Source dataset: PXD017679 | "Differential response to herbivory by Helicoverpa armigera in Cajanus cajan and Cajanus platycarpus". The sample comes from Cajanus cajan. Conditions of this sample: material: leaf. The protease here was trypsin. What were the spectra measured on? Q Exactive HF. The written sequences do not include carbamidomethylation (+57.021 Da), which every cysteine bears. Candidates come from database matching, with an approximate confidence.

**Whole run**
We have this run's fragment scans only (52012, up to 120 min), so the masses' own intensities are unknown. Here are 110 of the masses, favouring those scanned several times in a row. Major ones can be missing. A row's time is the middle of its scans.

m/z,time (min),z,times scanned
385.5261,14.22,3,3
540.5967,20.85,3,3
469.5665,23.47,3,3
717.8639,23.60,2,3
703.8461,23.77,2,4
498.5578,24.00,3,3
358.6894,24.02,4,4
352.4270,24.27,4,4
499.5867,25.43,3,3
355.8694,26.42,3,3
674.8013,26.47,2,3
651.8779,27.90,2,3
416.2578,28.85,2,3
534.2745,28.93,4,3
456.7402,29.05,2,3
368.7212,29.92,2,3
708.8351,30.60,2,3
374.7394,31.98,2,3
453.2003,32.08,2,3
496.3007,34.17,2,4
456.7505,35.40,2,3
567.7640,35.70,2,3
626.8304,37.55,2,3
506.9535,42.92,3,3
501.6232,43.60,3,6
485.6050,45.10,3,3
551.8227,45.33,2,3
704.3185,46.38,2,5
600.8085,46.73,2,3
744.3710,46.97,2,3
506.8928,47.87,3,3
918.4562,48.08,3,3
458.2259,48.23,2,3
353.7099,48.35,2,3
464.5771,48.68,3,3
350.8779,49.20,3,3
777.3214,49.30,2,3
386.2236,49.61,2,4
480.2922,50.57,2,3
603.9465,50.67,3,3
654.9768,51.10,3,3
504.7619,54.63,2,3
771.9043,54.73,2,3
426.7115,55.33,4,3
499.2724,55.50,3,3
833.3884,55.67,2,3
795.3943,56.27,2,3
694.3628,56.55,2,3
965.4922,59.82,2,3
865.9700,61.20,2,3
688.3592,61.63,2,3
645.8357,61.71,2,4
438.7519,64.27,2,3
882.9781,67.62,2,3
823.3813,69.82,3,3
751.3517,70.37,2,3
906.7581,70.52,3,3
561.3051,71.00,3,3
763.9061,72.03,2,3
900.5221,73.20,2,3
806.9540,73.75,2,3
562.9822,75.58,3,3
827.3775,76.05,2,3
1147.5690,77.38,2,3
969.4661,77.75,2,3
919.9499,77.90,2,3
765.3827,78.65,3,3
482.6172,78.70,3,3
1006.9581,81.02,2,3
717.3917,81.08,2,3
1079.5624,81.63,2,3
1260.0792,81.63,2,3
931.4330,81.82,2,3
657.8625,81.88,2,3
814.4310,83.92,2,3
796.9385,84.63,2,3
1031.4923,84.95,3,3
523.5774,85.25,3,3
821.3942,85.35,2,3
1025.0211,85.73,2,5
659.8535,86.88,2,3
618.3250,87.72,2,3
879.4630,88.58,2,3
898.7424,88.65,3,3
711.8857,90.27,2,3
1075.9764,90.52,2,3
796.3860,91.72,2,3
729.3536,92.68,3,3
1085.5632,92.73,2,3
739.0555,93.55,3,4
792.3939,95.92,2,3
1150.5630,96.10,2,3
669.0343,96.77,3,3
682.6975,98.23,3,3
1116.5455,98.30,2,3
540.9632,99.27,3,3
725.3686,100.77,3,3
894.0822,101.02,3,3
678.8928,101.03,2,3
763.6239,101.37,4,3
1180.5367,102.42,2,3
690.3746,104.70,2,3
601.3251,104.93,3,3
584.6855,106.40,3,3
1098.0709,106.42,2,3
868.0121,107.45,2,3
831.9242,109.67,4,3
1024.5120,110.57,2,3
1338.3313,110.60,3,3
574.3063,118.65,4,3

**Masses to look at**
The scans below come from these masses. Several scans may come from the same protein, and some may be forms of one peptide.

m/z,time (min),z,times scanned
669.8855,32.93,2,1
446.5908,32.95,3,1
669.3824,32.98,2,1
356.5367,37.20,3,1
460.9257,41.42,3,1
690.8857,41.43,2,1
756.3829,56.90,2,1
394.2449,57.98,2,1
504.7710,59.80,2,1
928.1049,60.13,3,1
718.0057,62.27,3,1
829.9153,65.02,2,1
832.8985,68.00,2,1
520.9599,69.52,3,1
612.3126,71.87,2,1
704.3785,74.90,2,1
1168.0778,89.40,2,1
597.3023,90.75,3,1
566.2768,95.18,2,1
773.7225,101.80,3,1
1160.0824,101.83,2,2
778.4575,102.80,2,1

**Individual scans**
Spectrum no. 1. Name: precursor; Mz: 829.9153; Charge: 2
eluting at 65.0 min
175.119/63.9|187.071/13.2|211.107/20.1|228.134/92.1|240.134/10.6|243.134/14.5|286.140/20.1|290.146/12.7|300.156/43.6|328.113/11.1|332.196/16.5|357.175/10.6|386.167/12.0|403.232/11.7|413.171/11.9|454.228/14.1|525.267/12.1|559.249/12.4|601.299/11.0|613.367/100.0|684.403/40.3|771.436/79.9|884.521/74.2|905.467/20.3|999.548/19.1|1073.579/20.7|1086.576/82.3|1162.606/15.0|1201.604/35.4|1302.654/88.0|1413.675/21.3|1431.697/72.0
Identified fragments: y1 +R (175.119) | y2 +D (290.146) | y3 +I (403.232) | y5 +PL (613.367) | y6 +A (684.403) | y7 +S (771.436) | y8 +L (884.521) | y9 +D (999.548) | y10 +S (1086.576) | y11 +D (1201.604) | y12 +T (1302.654) | y13 +E (1431.697) | b2 +VQ (228.134) | b3 +E (357.175) | y13-H2O (1413.675) | b2-NH3 (211.107)
Sequence: VQETDSDLSAPLIDR [secure]

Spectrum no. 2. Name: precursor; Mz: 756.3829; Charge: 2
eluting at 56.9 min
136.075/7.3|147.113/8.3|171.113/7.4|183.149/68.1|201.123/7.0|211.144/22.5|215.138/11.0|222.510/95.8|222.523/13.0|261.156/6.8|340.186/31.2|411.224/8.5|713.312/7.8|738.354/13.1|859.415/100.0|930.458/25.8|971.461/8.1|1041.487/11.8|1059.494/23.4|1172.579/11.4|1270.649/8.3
Identified fragments: y1 +K (147.113) | y8 (859.415) | y9 +A (930.458) | y10 +E (1059.494) | y11 +I (1172.579) | b3 +EIP (340.186) | y10-H2O (1041.487) | a2 (215.138) | int(IP-CO) (183.149) | int(IP) (211.144) | int(PIEA) (411.224)
Sequence: EIPIEAPGSEVQDK [probable]

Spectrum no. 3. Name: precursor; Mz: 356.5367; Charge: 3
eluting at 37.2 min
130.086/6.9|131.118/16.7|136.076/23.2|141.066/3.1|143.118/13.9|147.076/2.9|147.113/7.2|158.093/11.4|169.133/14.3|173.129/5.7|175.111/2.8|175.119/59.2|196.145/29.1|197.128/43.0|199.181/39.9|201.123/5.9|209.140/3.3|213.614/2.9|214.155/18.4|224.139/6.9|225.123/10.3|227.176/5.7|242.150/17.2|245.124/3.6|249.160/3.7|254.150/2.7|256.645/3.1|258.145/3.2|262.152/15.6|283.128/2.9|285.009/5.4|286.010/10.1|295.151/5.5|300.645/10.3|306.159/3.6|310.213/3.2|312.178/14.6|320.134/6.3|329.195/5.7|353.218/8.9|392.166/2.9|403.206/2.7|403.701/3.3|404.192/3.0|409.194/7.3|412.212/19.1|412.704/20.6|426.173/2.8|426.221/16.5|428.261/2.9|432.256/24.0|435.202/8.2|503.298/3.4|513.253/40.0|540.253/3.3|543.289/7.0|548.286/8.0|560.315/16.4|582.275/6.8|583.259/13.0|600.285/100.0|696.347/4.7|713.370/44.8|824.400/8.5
Identified fragments: y1 +R (175.119) | y2 +H (312.178) | y3 +N (426.221) | y3++ (213.614) | y4 +S (513.253) | y5 +S (600.285) | y5++ (300.645) | y6 +L (713.370) | b2 +LL (227.176) | y1-NH3 (158.093) | y2-NH3 (295.151) | y3-NH3 (409.194) | y5-H2O (582.275) | y5-NH3 (583.259) | y6-NH3 (696.347) | y7-NH3 (824.400) | y7-H2O++ (412.212) | y7-NH3++ (412.704) | a2 (199.181) | int(LS-CO) (173.129) | int(LS) (201.123) | int(LQ-CO) (214.155) | int(LQ) (242.150) | int(SSNH) (426.173)
Sequence: LLQLSSNHR [secure]

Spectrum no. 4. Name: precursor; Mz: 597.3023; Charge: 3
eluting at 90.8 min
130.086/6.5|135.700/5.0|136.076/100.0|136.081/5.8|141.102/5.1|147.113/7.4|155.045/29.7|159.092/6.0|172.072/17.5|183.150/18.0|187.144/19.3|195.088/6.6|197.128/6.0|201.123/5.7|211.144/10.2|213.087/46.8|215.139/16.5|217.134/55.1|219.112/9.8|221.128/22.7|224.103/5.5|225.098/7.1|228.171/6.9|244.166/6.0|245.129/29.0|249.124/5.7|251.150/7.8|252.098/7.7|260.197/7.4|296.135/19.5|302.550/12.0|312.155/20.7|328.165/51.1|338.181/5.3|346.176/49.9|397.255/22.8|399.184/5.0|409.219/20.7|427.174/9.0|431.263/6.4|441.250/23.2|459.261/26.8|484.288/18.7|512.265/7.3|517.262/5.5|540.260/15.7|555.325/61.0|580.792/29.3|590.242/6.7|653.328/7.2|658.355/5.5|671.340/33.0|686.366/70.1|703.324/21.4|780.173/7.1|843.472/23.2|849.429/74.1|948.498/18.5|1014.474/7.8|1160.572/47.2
Identified fragments: y1 +K (147.113) | y2 +L (260.197) | y3 +H (397.255) | y4 +S (484.288) | y5 +A (555.325) | y6 +M (686.366) | y7 +Y (849.429) | y8 +V (948.498) | y10 +PD (1160.572) | y10++ (580.792) | b2 +GN (172.072) | y1-NH3 (130.086) | b2-NH3 (155.045) | b3-NH3 (252.098) | int(LP-CO) (183.150) | int(TL-CO) (187.144) | int(TL-H2O) (197.128) | int(LP) (211.144) | int(PD) (213.087) | int(TL) (215.139) | int(PF-CO) (217.134) | int(FT-CO) (221.128) | int(SH) (225.098) | int(PF) (245.129) | int(FT) (249.124) | int(HL) (251.150) | int(ASH) (296.135) | int(PDV) (312.155) | int(PFT-H2O) (328.165) | int(SHL) (338.181) | int(PFT) (346.176) | int(ASHL) (409.219) | int(MASH) (427.174) | int(PFTL) (459.261) | int(PFTLPD) (671.340) | imm. Y (136.076)
Sequence: GNPFTLPDVYMASHLK [secure]

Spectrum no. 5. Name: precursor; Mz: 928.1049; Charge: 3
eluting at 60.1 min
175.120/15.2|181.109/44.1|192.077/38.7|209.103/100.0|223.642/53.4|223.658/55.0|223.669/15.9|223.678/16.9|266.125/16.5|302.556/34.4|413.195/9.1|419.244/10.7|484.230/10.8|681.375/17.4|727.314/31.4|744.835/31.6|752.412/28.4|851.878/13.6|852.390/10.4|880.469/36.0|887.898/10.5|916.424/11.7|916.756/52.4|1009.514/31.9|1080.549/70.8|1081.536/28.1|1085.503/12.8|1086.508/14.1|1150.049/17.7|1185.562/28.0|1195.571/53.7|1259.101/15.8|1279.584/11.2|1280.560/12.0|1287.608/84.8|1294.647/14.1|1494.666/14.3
Identified fragments: y1 +R (175.120) | y3 +IM (419.244) | y5 +YV (681.375) | y6 +A (752.412) | y7 +Q (880.469) | y8 +E (1009.514) | y9 +A (1080.549) | y10 +D (1195.571) | y11 +V (1294.647) | y20++ (1150.049) | y21++ +A (1185.562) | y22++ +F (1259.101) | y23++ +G (1287.608) | b2 +AH (209.103) | b3 +G (266.125) | b4 +F (413.195) | b5 +A (484.230) | b14++ (744.835) | b16++ +VD (851.878) | a2 (181.109)
Sequence: AHGFAHRPGSPEEDVDAEQAYVIMR [secure]

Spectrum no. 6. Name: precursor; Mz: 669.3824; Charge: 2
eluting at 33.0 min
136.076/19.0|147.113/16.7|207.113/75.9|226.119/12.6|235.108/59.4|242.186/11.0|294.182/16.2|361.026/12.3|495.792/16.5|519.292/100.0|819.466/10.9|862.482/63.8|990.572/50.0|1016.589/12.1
Identified fragments: y1 +K (147.113) | y2 +F (294.182) | y4 +PQ (519.292) | y7 +TNK (862.482) | y8 +K (990.572) | y8++ (495.792) | b2 +AY (235.108) | b7 (819.466) | a2 (207.113) | int(PQ) (226.119) | int(LK) (242.186) | imm. Y (136.076)
Sequence: AYLKTNKPQFK [secure]

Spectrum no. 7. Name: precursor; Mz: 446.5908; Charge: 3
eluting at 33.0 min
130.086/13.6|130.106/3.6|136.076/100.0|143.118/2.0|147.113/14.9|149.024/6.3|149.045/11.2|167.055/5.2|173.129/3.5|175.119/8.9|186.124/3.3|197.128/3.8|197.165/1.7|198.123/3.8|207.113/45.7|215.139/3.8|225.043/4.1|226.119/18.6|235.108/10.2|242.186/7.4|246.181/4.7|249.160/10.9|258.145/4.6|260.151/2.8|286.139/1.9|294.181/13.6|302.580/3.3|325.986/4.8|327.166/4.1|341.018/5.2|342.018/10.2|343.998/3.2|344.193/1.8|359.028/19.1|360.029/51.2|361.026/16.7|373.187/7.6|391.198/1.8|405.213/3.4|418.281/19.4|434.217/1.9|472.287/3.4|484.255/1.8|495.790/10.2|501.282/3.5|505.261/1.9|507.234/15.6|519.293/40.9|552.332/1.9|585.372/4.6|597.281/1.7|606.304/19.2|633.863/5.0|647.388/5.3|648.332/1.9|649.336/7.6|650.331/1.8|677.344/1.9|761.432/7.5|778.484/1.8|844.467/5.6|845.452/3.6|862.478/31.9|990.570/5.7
Same neutral mass as scan 6, in a different charge state and at about the same time. Shared peaks include that scan's b2, y1, y2, y4, y7, y8 and y8++.
Identified fragments: y1 +K (147.113) | y2 +F (294.181) | y4 +PQ (519.293) | y4++ (260.151) | y5 +K (647.388) | y6 +N (761.432) | y7 +T (862.478) | y8 +K (990.570) | y8++ (495.790) | y9++ +L (552.332) | y10++ +Y (633.863) | b2 +AY (235.108) | y1-NH3 (130.086) | y3-NH3 (405.213) | y4-H2O (501.282) | y7-H2O (844.467) | y7-NH3 (845.452) | a2 (207.113) | int(PQ-CO) (198.123) | int(PQ) (226.119) | int(LK) (242.186) | int(KTN) (344.193) | int(PQF) (373.187) | int(KTNK) (472.287) | imm. Y (136.076)
Sequence: AYLKTNKPQFK [secure]

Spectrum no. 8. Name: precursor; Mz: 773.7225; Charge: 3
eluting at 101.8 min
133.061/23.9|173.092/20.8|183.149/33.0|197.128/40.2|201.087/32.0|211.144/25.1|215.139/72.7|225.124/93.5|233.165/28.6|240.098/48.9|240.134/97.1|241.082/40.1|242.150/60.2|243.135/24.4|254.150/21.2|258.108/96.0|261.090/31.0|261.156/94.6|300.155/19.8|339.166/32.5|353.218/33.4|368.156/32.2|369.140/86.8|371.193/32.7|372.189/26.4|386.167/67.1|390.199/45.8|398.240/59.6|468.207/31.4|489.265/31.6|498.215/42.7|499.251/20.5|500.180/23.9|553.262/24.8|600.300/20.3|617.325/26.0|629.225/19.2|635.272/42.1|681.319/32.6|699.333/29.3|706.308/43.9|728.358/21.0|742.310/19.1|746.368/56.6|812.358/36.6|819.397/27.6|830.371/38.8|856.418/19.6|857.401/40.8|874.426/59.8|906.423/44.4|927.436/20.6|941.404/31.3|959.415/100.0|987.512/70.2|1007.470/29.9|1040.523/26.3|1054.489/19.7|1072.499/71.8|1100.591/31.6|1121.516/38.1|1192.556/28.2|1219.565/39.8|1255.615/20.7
Identified fragments: y1 +N (133.061) | y2 +K (261.156) | y3 +E (390.199) | y4 +V (489.265) | y5 +Q (617.325) | y6 +E (746.368) | y7 +Q (874.426) | y8 +L (987.512) | y9 +L (1100.591) | b2 +EA (201.087) | b6 (699.333) | b7 +M (830.371) | b8 +E (959.415) | b9 +L (1072.499) | b10 +F (1219.565) | y3-H2O (372.189) | y5-NH3 (600.300) | y6-H2O (728.358) | y7-H2O (856.418) | y7-NH3 (857.401) | b5-H2O (553.262) | b6-H2O (681.319) | b7-H2O (812.358) | b8-H2O (941.404) | b9-H2O (1054.489) | a2 (173.092) | int(EL-CO) (215.139) | int(EL-H2O) (225.124) | int(QE-H2O) (240.098) | int(IQ) (242.150) | int(EL) (243.135) | int(QE) (258.108) | int(ME) (261.090) | int(QEQ-H2O) (368.156) | int(IQE) (371.193) | int(QEQ) (386.167) | int(IQEQ) (499.251)
Sequence: EAIQEQMELFLLQEQVEKN [secure]

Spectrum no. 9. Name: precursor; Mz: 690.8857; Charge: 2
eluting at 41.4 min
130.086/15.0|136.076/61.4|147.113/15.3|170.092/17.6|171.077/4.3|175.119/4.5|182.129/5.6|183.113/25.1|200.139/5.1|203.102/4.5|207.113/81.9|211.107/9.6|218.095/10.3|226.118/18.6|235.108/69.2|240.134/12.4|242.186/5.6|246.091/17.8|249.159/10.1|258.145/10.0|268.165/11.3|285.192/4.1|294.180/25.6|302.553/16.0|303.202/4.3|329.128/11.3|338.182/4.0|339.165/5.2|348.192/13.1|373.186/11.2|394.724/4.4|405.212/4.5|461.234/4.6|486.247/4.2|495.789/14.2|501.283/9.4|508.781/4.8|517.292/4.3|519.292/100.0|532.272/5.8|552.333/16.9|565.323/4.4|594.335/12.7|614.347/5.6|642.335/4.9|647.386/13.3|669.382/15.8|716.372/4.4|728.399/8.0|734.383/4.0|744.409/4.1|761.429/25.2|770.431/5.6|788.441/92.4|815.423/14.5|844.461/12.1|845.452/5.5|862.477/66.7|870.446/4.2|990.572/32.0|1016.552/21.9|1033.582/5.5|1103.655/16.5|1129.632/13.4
Relative to scan 7, this peptide measures about 43.01 Da heavier. Shared peaks include that scan's b2, y1, y2, y5 and y6. Shifted by that mass, divided by the ion's charge: that scan's y8 to 1033.582, y8++ to 517.292.
Identified fragments: y1 +K (147.113) | y2 +F (294.180) | y5 +KPQ (647.386) | y6 +N (761.429) | y8 +K[+43.0058]T (1033.582) | y8++ (517.292) | b2 +AY (235.108) | b3 +L (348.192) | b4 +K[+43.0058] (519.292) | b6 +TN (734.383) | b7 +K (862.477) | y1-NH3 (130.086) | y3-NH3 (405.212) | y6-NH3 (744.409) | y8-NH3 (1016.552) | y8-NH3++ (508.781) | y9-NH3 (1129.632) | y9-NH3++ (565.323) | b4-H2O (501.283) | b6-H2O (716.372) | b7-H2O (844.461) | b7-NH3 (845.452) | a2 (207.113) | int(PQ) (226.118) | int(LK[+43.0058]) (285.192) | int(PQF) (373.186) | imm. Y (136.076)
Sequence: AYLK[+43.0058]TNKPQFK [uncertain] / [+43.0058]-AYLKTNKPQFK [outside chance]
Same sequence; the site is what is uncertain.

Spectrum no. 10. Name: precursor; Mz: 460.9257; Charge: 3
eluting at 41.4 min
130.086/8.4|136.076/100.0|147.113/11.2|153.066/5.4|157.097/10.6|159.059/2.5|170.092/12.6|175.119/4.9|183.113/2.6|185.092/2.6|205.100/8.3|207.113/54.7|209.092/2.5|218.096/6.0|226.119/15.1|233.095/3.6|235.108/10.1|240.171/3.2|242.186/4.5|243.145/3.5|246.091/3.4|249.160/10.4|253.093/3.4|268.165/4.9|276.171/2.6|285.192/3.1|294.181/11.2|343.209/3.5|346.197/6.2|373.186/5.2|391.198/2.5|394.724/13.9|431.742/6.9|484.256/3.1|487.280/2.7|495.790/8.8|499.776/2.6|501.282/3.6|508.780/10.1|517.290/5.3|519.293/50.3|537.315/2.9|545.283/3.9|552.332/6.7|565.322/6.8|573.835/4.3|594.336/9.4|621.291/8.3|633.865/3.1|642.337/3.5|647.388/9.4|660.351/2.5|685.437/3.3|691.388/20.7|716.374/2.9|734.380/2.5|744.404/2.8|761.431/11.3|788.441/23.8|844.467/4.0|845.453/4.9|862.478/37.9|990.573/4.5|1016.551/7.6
Against scan 7, the neutral mass is about 43.00 Da heavier. Recurring here: scan 7's y1, y2, y5, y6, y8, y8++, y9++ and y10++.
Identified fragments: y1 +K (147.113) | y2 +F (294.181) | y5 +KPQ (647.388) | y6 +N (761.431) | y8 +KT (990.573) | y8++ (495.790) | y9++ +L (552.332) | y10++ +Y (633.865) | b3 +[+43.0058]-AYL (391.198) | b4 +K (519.293) | b6 +TN (734.380) | b7 +K (862.478) | b7++ (431.742) | y1-NH3 (130.086) | y2-H2O (276.171) | y6-NH3 (744.404) | y8-NH3++ (487.280) | b3-H2O (373.186) | b4-H2O (501.282) | b6-H2O (716.374) | b7-H2O (844.467) | b7-NH3 (845.453) | int(PQ) (226.119) | int(LK) (242.186) | int(NK) (243.145) | imm. Y (136.076)
Sequence: [+43.0058]-AYLKTNKPQFK [probable]

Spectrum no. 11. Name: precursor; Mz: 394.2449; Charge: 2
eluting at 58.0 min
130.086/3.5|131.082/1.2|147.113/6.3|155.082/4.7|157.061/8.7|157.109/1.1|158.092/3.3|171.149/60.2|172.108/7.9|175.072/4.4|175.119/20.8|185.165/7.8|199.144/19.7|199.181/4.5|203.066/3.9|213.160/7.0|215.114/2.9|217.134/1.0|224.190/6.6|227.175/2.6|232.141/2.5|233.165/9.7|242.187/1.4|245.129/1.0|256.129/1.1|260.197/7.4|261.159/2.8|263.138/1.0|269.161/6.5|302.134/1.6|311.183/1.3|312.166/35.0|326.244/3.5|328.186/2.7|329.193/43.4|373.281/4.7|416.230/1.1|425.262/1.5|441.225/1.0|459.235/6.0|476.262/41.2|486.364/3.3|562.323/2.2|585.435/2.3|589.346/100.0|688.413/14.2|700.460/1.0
Identified fragments: y1 +R (175.119) | y2 +G (232.141) | y3 +P (329.193) | y4 +F (476.262) | y5 +I (589.346) | y6 +V (688.413) | b2 +VV (199.144) | y1-H2O (157.109) | y1-NH3 (158.092) | y2-NH3 (215.114) | y3-H2O (311.183) | y3-NH3 (312.166) | y4-NH3 (459.235) | a2 (171.149) | int(PG) (155.082) | int(VI-CO) (185.165) | int(VI) (213.160) | int(FP-CO) (217.134) | int(IF-CO) (233.165) | int(FP) (245.129) | int(IF) (261.159)
Sequence: VVIFPGR [secure]

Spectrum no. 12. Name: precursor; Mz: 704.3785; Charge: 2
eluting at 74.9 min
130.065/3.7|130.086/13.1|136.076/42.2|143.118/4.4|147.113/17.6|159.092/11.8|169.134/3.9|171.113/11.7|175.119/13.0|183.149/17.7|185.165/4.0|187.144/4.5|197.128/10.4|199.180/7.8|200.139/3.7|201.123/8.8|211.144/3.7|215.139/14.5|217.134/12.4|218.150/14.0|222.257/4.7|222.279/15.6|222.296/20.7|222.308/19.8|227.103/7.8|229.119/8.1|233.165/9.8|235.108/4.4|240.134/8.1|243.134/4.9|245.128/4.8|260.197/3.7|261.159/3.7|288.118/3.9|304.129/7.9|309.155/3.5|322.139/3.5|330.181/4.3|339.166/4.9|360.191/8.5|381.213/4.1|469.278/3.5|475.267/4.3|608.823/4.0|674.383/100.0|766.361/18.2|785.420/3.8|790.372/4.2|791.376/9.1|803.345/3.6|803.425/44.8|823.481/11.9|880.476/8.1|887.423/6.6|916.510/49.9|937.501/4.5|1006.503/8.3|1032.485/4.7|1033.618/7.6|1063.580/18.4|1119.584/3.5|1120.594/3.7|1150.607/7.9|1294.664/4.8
Identified fragments: y1 +R (175.119) | y6 (674.383) | y7 +E (803.425) | y8 +L (916.510) | y9 +F (1063.580) | y10 +S (1150.607) | y12 +GS (1294.664) | b2 +LG (171.113) | y3-NH3 (360.191) | y7-H2O (785.420) | b3-H2O (240.134) | a2 (143.118) | int(SSF-H2O) (304.129) | int(SSF) (322.139)
Sequence: LGSSFLEPSLTTR [secure]

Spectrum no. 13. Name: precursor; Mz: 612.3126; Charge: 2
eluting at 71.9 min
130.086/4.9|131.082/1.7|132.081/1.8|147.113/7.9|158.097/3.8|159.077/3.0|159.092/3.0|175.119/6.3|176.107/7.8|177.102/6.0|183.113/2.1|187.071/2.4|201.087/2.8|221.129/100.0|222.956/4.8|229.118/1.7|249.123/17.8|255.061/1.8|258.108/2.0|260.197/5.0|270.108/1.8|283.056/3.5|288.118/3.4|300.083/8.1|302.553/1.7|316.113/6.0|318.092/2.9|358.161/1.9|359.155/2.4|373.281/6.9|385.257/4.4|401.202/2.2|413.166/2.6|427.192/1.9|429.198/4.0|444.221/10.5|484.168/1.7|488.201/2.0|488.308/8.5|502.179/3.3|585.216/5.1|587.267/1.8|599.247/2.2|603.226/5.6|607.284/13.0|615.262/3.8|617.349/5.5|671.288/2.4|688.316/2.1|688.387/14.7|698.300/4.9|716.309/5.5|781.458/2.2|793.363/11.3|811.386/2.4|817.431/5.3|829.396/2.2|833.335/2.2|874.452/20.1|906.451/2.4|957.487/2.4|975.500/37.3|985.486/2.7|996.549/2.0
Identified fragments: y1 +K (147.113) | y2 +L (260.197) | y3 +L (373.281) | y4 +D (488.308) | y5 +E (617.349) | y6 +A (688.387) | y7 +E (817.431) | y8 +G (874.452) | y9 +T (975.500) | b2 +TF (249.123) | y1-NH3 (130.086) | y9-H2O (957.487) | b8-H2O (833.335) | a2 (221.129) | int(TG-CO) (131.082) | int(TG) (159.077) | int(GE) (187.071) | int(EA) (201.087) | int(DL) (229.118) | int(GEA) (258.108) | int(TGE-H2O) (270.108) | int(TGE) (288.118) | int(AED) (316.113) | int(EDL) (358.161) | int(TGEA) (359.155) | int(AEDL) (429.198)
Sequence: TFTGEAEDLLK [secure]

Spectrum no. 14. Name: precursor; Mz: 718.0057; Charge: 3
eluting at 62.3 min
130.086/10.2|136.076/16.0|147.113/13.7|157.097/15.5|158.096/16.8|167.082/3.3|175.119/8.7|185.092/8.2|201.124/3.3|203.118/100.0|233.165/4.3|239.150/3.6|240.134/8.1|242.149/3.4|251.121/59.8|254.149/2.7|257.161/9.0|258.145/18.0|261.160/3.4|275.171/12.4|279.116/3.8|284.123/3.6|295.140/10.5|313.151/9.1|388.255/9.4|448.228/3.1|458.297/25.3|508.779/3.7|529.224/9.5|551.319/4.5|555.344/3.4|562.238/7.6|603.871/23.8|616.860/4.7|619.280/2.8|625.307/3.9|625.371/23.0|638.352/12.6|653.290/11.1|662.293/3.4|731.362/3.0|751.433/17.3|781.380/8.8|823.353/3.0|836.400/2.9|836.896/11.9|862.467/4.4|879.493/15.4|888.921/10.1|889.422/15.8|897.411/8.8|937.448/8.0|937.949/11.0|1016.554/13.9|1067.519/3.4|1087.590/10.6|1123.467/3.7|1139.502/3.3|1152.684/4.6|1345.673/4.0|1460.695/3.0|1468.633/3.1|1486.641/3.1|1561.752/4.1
Identified fragments: y1 +K (147.113) | y2 +Q (275.171) | y3 +L (388.255) | y4 +Y (551.319) | y5 +S (638.352) | y6 +L (751.433) | y7 +Q (879.493) | y8 +H (1016.554) | y8++ (508.779) | y9 +A (1087.590) | y11 +EE (1345.673) | y12 +D (1460.695) | y13 +T (1561.752) | y13++ (781.380) | y15++ +SQ (888.921) | y16++ +P (937.448) | b2 +FM (279.116) | y1-NH3 (130.086) | y2-H2O (257.161) | y2-NH3 (258.145) | y7-NH3 (862.467) | y14-H2O++ (836.400) | y14-NH3++ (836.896) | a2 (251.121) | int(PS-CO) (157.097) | int(PS-H2O) (167.082) | int(PS) (185.092) | int(LS) (201.124) | int(QL) (242.149) | int(PSQ-H2O) (295.140) | int(PSQ) (313.151) | int(PSQTD) (529.224) | imm. Y (136.076) | y15++ iso1 (889.422) | y16++ iso1 (937.949)
Sequence: FMPSQTDEEAHQLSYLQK [secure]

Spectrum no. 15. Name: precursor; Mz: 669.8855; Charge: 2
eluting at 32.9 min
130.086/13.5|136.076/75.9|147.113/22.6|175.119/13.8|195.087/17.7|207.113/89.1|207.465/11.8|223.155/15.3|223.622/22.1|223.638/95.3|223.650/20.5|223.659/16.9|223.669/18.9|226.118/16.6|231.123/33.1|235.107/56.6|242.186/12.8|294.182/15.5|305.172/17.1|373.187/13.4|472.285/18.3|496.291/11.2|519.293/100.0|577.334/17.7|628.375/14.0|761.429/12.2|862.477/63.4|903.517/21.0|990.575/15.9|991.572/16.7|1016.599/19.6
Identified fragments: y1 +K (147.113) | y2 +F (294.182) | y4 +PQ (519.293) | y6 +NK (761.429) | y7 +T (862.477) | y8 +K (990.575) | b2 +AY (235.107) | b5 +LKT (577.334) | y1-NH3 (130.086) | a2 (207.113) | int(PQ) (226.118) | int(LK) (242.186) | int(PQF) (373.187) | int(KTNK) (472.285) | imm. Y (136.076) | y8 iso1 (991.572)
Sequence: AYLKTNKPQFK isolated at M+1 [secure]

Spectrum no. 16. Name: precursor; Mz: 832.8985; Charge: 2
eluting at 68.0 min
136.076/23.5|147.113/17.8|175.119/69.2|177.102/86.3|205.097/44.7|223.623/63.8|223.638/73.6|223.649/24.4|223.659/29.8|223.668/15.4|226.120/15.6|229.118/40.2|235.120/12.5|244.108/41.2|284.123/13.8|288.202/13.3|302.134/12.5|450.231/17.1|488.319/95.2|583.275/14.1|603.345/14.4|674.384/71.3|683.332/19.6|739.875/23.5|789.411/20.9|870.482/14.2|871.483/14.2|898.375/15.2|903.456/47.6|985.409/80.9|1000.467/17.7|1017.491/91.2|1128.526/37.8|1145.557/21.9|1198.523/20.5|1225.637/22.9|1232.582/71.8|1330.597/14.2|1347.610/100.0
Identified fragments: y1 +R (175.119) | y2 +I (288.202) | y4 +SI (488.319) | y5 +D (603.345) | y6 +A (674.384) | y7 +D (789.411) | y8 +N (903.456) | y9 +N (1017.491) | y10 +Q (1145.557) | y11 +S (1232.582) | y12 +D (1347.610) | b2 +GF (205.097) | y9-NH3 (1000.467) | y10-NH3 (1128.526) | y12-NH3 (1330.597) | a2 (177.102) | int(ID) (229.118)
Sequence: GFIDSQNNDADSIIR [secure]

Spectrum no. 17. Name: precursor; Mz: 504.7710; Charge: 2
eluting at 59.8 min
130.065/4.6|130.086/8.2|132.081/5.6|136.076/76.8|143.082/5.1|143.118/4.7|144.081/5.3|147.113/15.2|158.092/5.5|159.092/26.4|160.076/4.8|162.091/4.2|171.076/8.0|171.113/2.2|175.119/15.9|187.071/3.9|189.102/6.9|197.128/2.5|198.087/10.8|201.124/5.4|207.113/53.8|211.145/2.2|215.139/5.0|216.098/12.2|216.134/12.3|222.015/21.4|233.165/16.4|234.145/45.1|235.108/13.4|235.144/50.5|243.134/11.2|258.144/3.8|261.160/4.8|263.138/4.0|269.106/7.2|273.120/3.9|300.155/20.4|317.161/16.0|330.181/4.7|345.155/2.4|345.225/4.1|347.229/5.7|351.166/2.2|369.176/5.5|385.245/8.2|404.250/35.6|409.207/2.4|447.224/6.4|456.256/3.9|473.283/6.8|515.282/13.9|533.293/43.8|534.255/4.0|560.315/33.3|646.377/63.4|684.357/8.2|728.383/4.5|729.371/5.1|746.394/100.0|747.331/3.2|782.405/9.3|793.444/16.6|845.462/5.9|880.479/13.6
Identified fragments: y1 +K (147.113) | y2 +S (234.145) | y3 +I (347.229) | y4 +G (404.250) | y5 +E (533.293) | y6 +I (646.377) | y7 +F (793.444) | y8 +S (880.479) | b3 +GAS (216.098) | y1-NH3 (130.086) | y2-H2O (216.134) | y5-H2O (515.282) | y5-H2O++ (258.144) | b3-H2O (198.087) | b4-H2O (345.155) | int(IEG) (300.155) | int(FIEG) (447.224)
Sequence: GASFIEGISK [secure]

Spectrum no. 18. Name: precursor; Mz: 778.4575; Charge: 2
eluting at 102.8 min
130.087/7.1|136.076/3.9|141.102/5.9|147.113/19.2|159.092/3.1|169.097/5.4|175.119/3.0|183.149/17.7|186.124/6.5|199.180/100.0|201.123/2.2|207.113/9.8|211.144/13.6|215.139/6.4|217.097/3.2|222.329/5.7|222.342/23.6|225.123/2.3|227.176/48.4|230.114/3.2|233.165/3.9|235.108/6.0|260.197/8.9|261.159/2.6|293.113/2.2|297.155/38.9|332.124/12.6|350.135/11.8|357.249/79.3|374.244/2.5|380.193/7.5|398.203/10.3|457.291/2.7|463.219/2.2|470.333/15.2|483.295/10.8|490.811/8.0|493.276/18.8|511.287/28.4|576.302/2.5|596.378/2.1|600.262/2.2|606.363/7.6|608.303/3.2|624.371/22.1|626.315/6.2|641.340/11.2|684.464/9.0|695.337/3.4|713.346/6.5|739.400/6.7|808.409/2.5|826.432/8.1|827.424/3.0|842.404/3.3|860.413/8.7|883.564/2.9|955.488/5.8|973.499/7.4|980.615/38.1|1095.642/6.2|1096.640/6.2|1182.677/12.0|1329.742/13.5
Identified fragments: y1 +K (147.113) | y2 +L (260.197) | y3 +P (357.249) | y4 +I (470.333) | y6 +TL (684.464) | y8 +AQ (883.564) | y9 +P (980.615) | y9++ (490.811) | y10 +D (1095.642) | y11 +S (1182.677) | y12 +F (1329.742) | b2 +LI (227.176) | b3 +F (374.244) | b5 +SD (576.302) | b9 (973.499) | y1-NH3 (130.087) | b9-H2O (955.488) | a2 (199.180) | int(PA-CO) (141.102) | int(PA) (169.097) | int(IP-CO) (183.149) | int(FS-CO) (207.113) | int(IP) (211.144) | int(TL) (215.139) | int(FS-H2O) (217.097) | int(QT) (230.114) | int(IF-CO) (233.165) | int(FS) (235.108) | int(IF) (261.159) | int(PAQ) (297.155) | int(FSD-H2O) (332.124) | int(FSD) (350.135) | int(PAQT) (398.203) | int(IFSD) (463.219) | int(PAQTL) (511.287) | int(PAQTLI) (624.371) | y10 iso1 (1096.640)
Sequence: LIFSDPAQTLIPLK [secure]

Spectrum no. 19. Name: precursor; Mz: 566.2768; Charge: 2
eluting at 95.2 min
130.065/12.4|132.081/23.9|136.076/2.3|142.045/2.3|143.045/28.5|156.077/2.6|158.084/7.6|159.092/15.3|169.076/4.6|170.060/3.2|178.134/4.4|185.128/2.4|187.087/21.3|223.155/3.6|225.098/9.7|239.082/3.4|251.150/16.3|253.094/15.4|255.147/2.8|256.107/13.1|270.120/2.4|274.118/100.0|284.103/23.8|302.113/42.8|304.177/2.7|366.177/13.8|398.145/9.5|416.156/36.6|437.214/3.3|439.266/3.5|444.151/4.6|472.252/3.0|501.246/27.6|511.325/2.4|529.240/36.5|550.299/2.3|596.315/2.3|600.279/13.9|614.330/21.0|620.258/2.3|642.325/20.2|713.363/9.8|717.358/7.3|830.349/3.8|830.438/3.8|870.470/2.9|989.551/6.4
Identified fragments: y4 (439.266) | y6 +YD (717.358) | y7 +L (830.438) | b2 +DW (302.113) | b6 (830.349) | b2-H2O (284.103) | a2 (274.118) | int(DHL) (366.177) | int(YDH) (416.156) | int(DHLA) (437.214) | int(LYDH) (529.240) | imm. Y (136.076) | imm. W (159.092)
Sequence: DWLYDHLAV [favoured]

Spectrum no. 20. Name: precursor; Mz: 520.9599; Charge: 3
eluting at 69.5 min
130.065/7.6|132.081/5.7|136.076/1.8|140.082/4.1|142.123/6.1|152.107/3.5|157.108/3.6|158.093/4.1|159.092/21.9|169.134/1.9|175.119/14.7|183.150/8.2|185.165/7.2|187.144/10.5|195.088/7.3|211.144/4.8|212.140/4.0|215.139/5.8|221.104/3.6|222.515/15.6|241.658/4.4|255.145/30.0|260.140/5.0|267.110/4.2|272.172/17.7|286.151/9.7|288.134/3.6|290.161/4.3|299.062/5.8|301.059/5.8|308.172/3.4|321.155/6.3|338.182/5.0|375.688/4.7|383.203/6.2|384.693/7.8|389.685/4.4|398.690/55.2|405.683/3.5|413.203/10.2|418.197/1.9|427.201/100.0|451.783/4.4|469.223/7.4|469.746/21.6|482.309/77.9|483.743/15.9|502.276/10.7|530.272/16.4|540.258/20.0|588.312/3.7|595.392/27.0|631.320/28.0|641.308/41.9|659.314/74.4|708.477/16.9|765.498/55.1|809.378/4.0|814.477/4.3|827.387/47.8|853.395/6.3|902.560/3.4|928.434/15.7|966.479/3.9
Identified fragments: y1 +R (175.119) | y2 +P (272.172) | y4 +PI (482.309) | y4++ (241.658) | y5 +L (595.392) | y6 +L (708.477) | y7 +G (765.498) | y8 +H (902.560) | y8++ (451.783) | b2 +RE (286.151) | b3 +P (383.203) | b4 +F (530.272) | b5 +E (659.314) | b6++ +H (398.690) | b7 +G (853.395) | b7++ (427.201) | b8 +L (966.479) | b8++ (483.743) | y1-H2O (157.108) | y1-NH3 (158.093) | y2-NH3 (255.145) | b5-H2O (641.308) | b5-H2O++ (321.155) | b6-H2O++ (389.685) | b7-H2O++ (418.197) | a4 (502.276) | a5 (631.320) | int(LP-CO) (183.150) | int(HG) (195.088) | int(LP) (211.144) | int(EH) (267.110) | int(HGL) (308.172)
Sequence: REPFEHGLLPIPR [secure]

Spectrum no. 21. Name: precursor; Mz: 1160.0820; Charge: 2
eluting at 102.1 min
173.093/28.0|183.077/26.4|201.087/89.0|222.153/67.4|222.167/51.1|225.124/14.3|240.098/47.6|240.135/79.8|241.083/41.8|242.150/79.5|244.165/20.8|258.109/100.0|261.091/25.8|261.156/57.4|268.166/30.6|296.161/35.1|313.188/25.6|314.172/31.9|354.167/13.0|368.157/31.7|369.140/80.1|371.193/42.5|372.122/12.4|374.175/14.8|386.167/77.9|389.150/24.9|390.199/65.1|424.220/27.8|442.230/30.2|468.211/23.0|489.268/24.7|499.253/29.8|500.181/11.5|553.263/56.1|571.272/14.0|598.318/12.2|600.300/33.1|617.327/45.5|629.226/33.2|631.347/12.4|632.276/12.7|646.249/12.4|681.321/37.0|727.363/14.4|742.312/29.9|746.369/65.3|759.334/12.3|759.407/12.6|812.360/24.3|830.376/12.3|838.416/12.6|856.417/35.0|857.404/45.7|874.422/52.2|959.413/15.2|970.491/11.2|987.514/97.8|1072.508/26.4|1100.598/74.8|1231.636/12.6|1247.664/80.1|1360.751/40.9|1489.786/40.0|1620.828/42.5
Same neutral mass as scan 8, in a different charge state and at about the same time. The peaks in common include that scan's y2, y3, y4, y5, y6, y7, y8 and y9.
Identified fragments: y2 +KN (261.156) | y3 +E (390.199) | y4 +V (489.268) | y5 +Q (617.327) | y6 +E (746.369) | y7 +Q (874.422) | y8 +L (987.514) | y9 +L (1100.598) | y10 +F (1247.664) | y11 +L (1360.751) | y12 +E (1489.786) | y13 +M (1620.828) | b2 +EA (201.087) | b3 +I (314.172) | b4 +Q (442.230) | b5 +E (571.272) | b7 +QM (830.376) | b8 +E (959.413) | b9 +L (1072.508) | y5-NH3 (600.300) | y7-H2O (856.417) | y7-NH3 (857.404) | y8-NH3 (970.491) | b2-H2O (183.077) | b3-H2O (296.161) | b4-H2O (424.220) | b5-H2O (553.263) | b6-H2O (681.321) | b7-H2O (812.360) | a2 (173.093) | int(QE-H2O) (240.098) | int(IQ) (242.150) | int(QE) (258.109) | int(ME) (261.091) | int(AIQ) (313.188) | int(QEQ-H2O) (368.157) | int(IQE) (371.193) | int(MEL) (374.175) | int(QEQ) (386.167) | int(EQM) (389.150) | int(IQEQ) (499.253)
Sequence: EAIQEQMELFLLQEQVEKN [secure]

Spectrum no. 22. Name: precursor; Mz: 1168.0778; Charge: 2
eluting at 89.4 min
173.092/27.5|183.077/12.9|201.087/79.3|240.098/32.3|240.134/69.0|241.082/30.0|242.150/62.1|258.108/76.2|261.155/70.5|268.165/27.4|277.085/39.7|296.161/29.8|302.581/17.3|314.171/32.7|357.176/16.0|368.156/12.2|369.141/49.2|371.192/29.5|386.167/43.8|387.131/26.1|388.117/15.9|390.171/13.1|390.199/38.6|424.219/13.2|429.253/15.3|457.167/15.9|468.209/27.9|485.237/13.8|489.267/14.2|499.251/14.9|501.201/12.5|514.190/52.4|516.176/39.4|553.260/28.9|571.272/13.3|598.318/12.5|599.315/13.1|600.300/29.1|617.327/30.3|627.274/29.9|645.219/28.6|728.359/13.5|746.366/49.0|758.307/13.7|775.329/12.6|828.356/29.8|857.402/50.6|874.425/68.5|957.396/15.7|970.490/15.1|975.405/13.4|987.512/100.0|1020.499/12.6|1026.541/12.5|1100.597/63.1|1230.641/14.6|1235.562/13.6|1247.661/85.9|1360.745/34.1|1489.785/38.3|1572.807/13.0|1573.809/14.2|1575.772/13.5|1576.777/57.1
Compared with scan 21, this peptide measures about 15.99 Da heavier. Recurring here: scan 21's y5, y6, y7, y8, y9, y10, y11 and y12. Shifted by that mass: that scan's b8 to 975.405.
Identified fragments: y2 +KN (261.155) | y3 +E (390.199) | y4 +V (489.267) | y5 +Q (617.327) | y6 +E (746.366) | y7 +Q (874.425) | y8 +L (987.512) | y9 +L (1100.597) | y10 +F (1247.661) | y11 +L (1360.745) | y12 +E (1489.785) | b2 +EA (201.087) | b3 +I (314.171) | b5 +QE (571.272) | b8 +QM[+15.9949]E (975.405) | b10 +LF (1235.562) | y5-H2O (599.315) | y5-NH3 (600.300) | y6-H2O (728.359) | y7-NH3 (857.402) | y8-NH3 (970.490) | y10-NH3 (1230.641) | b2-H2O (183.077) | b3-H2O (296.161) | b4-H2O (424.219) | b5-H2O (553.260) | b7-H2O (828.356) | b8-H2O (957.396) | a2 (173.092) | int(QE-H2O) (240.098) | int(IQ) (242.150) | int(QE) (258.108) | int(M[+15.9949]E) (277.085) | int(EQV) (357.176) | int(QEQ-H2O) (368.156) | int(IQE) (371.192) | int(QEQ) (386.167) | int(M[+15.9949]EL) (390.171) | int(QEQV) (485.237) | int(IQEQ) (499.251)
Sequence: EAIQEQM[+15.9949]ELFLLQEQVEKN [secure]

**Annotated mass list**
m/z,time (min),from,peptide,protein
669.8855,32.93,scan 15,AYLKTNKPQFK isolated at M+1,atpA
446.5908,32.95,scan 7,AYLKTNKPQFK,atpA
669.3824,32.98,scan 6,AYLKTNKPQFK,atpA
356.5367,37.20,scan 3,LLQLSSNHR,TBCC domain-containing protein 1 (A0A151TU82)
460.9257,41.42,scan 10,[+43.0058]-AYLKTNKPQFK,atpA
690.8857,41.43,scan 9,AYLK[+43.0058]TNKPQFK (site uncertain),atpA
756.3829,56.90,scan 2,EIPIEAPGSEVQDK,CCR4-NOT transcription complex subunit 1 (A0A151UBL8)
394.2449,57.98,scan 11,VVIFPGR,Carboxymethylenebutenolidase homolog (A0A151RH13)
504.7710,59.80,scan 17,GASFIEGISK,TBCC domain-containing protein 1 (A0A151TU82)
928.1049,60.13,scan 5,AHGFAHRPGSPEEDVDAEQAYVIMR,Carboxymethylenebutenolidase homolog (A0A151RH13)
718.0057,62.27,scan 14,FMPSQTDEEAHQLSYLQK,TBCC domain-containing protein 1 (A0A151TU82)
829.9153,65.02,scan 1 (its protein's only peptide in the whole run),VQETDSDLSAPLIDR,Presenilin (A0A151SPL1) (rests on one peptide)
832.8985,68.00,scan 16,GFIDSQNNDADSIIR,CCR4-NOT transcription complex subunit 1 (A0A151UBL8)
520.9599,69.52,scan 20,REPFEHGLLPIPR,TBCC domain-containing protein 1 (A0A151TU82)
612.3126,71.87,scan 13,TFTGEAEDLLK,atpA
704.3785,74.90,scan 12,LGSSFLEPSLTTR,CCR4-NOT transcription complex subunit 1 (A0A151UBL8)
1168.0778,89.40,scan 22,EAIQEQM[+15.9949]ELFLLQEQVEKN,atpA
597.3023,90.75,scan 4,GNPFTLPDVYMASHLK,TBCC domain-containing protein 1 (A0A151TU82)
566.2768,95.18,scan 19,DWLYDHLAV (uncertain),"Carboxymethylenebutenolidase homolog (A0A151RH13), if the peptide is right"
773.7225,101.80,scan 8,EAIQEQMELFLLQEQVEKN,atpA
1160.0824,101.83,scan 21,EAIQEQMELFLLQEQVEKN,atpA
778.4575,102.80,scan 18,LIFSDPAQTLIPLK,TBCC domain-containing protein 1 (A0A151TU82)

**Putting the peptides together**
- Scans 2, 12 and 16: 3 peptides of CCR4-NOT transcription complex subunit 1 (KK1_020926, A0A151UBL8). These scans cover residues 514-528, 954-967 and 1618-1630 of its 2402 residues.
- Scans 3, 4, 14, 17, 18 and 20: 6 peptides of TBCC domain-containing protein 1 (KK1_009806, A0A151TU82). These scans cover residues 25-51, 54-62, 168-185, 308-317 and 498-513 of its 565 residues.
- Scans 5 and 11: 2 peptides of Carboxymethylenebutenolidase homolog (KK1_036764, A0A151RH13). These scans cover residues 85-116 of its 125 residues. Scan 19 may belong here too.
- Scans 6, 7, 8, 9, 10, 13, 15, 21 and 22: 3 peptides of ATP synthase subunit alpha, chloroplastic (atpA, A0A151S9E8). These scans cover residues 463-473 and 481-510 of its 510 residues.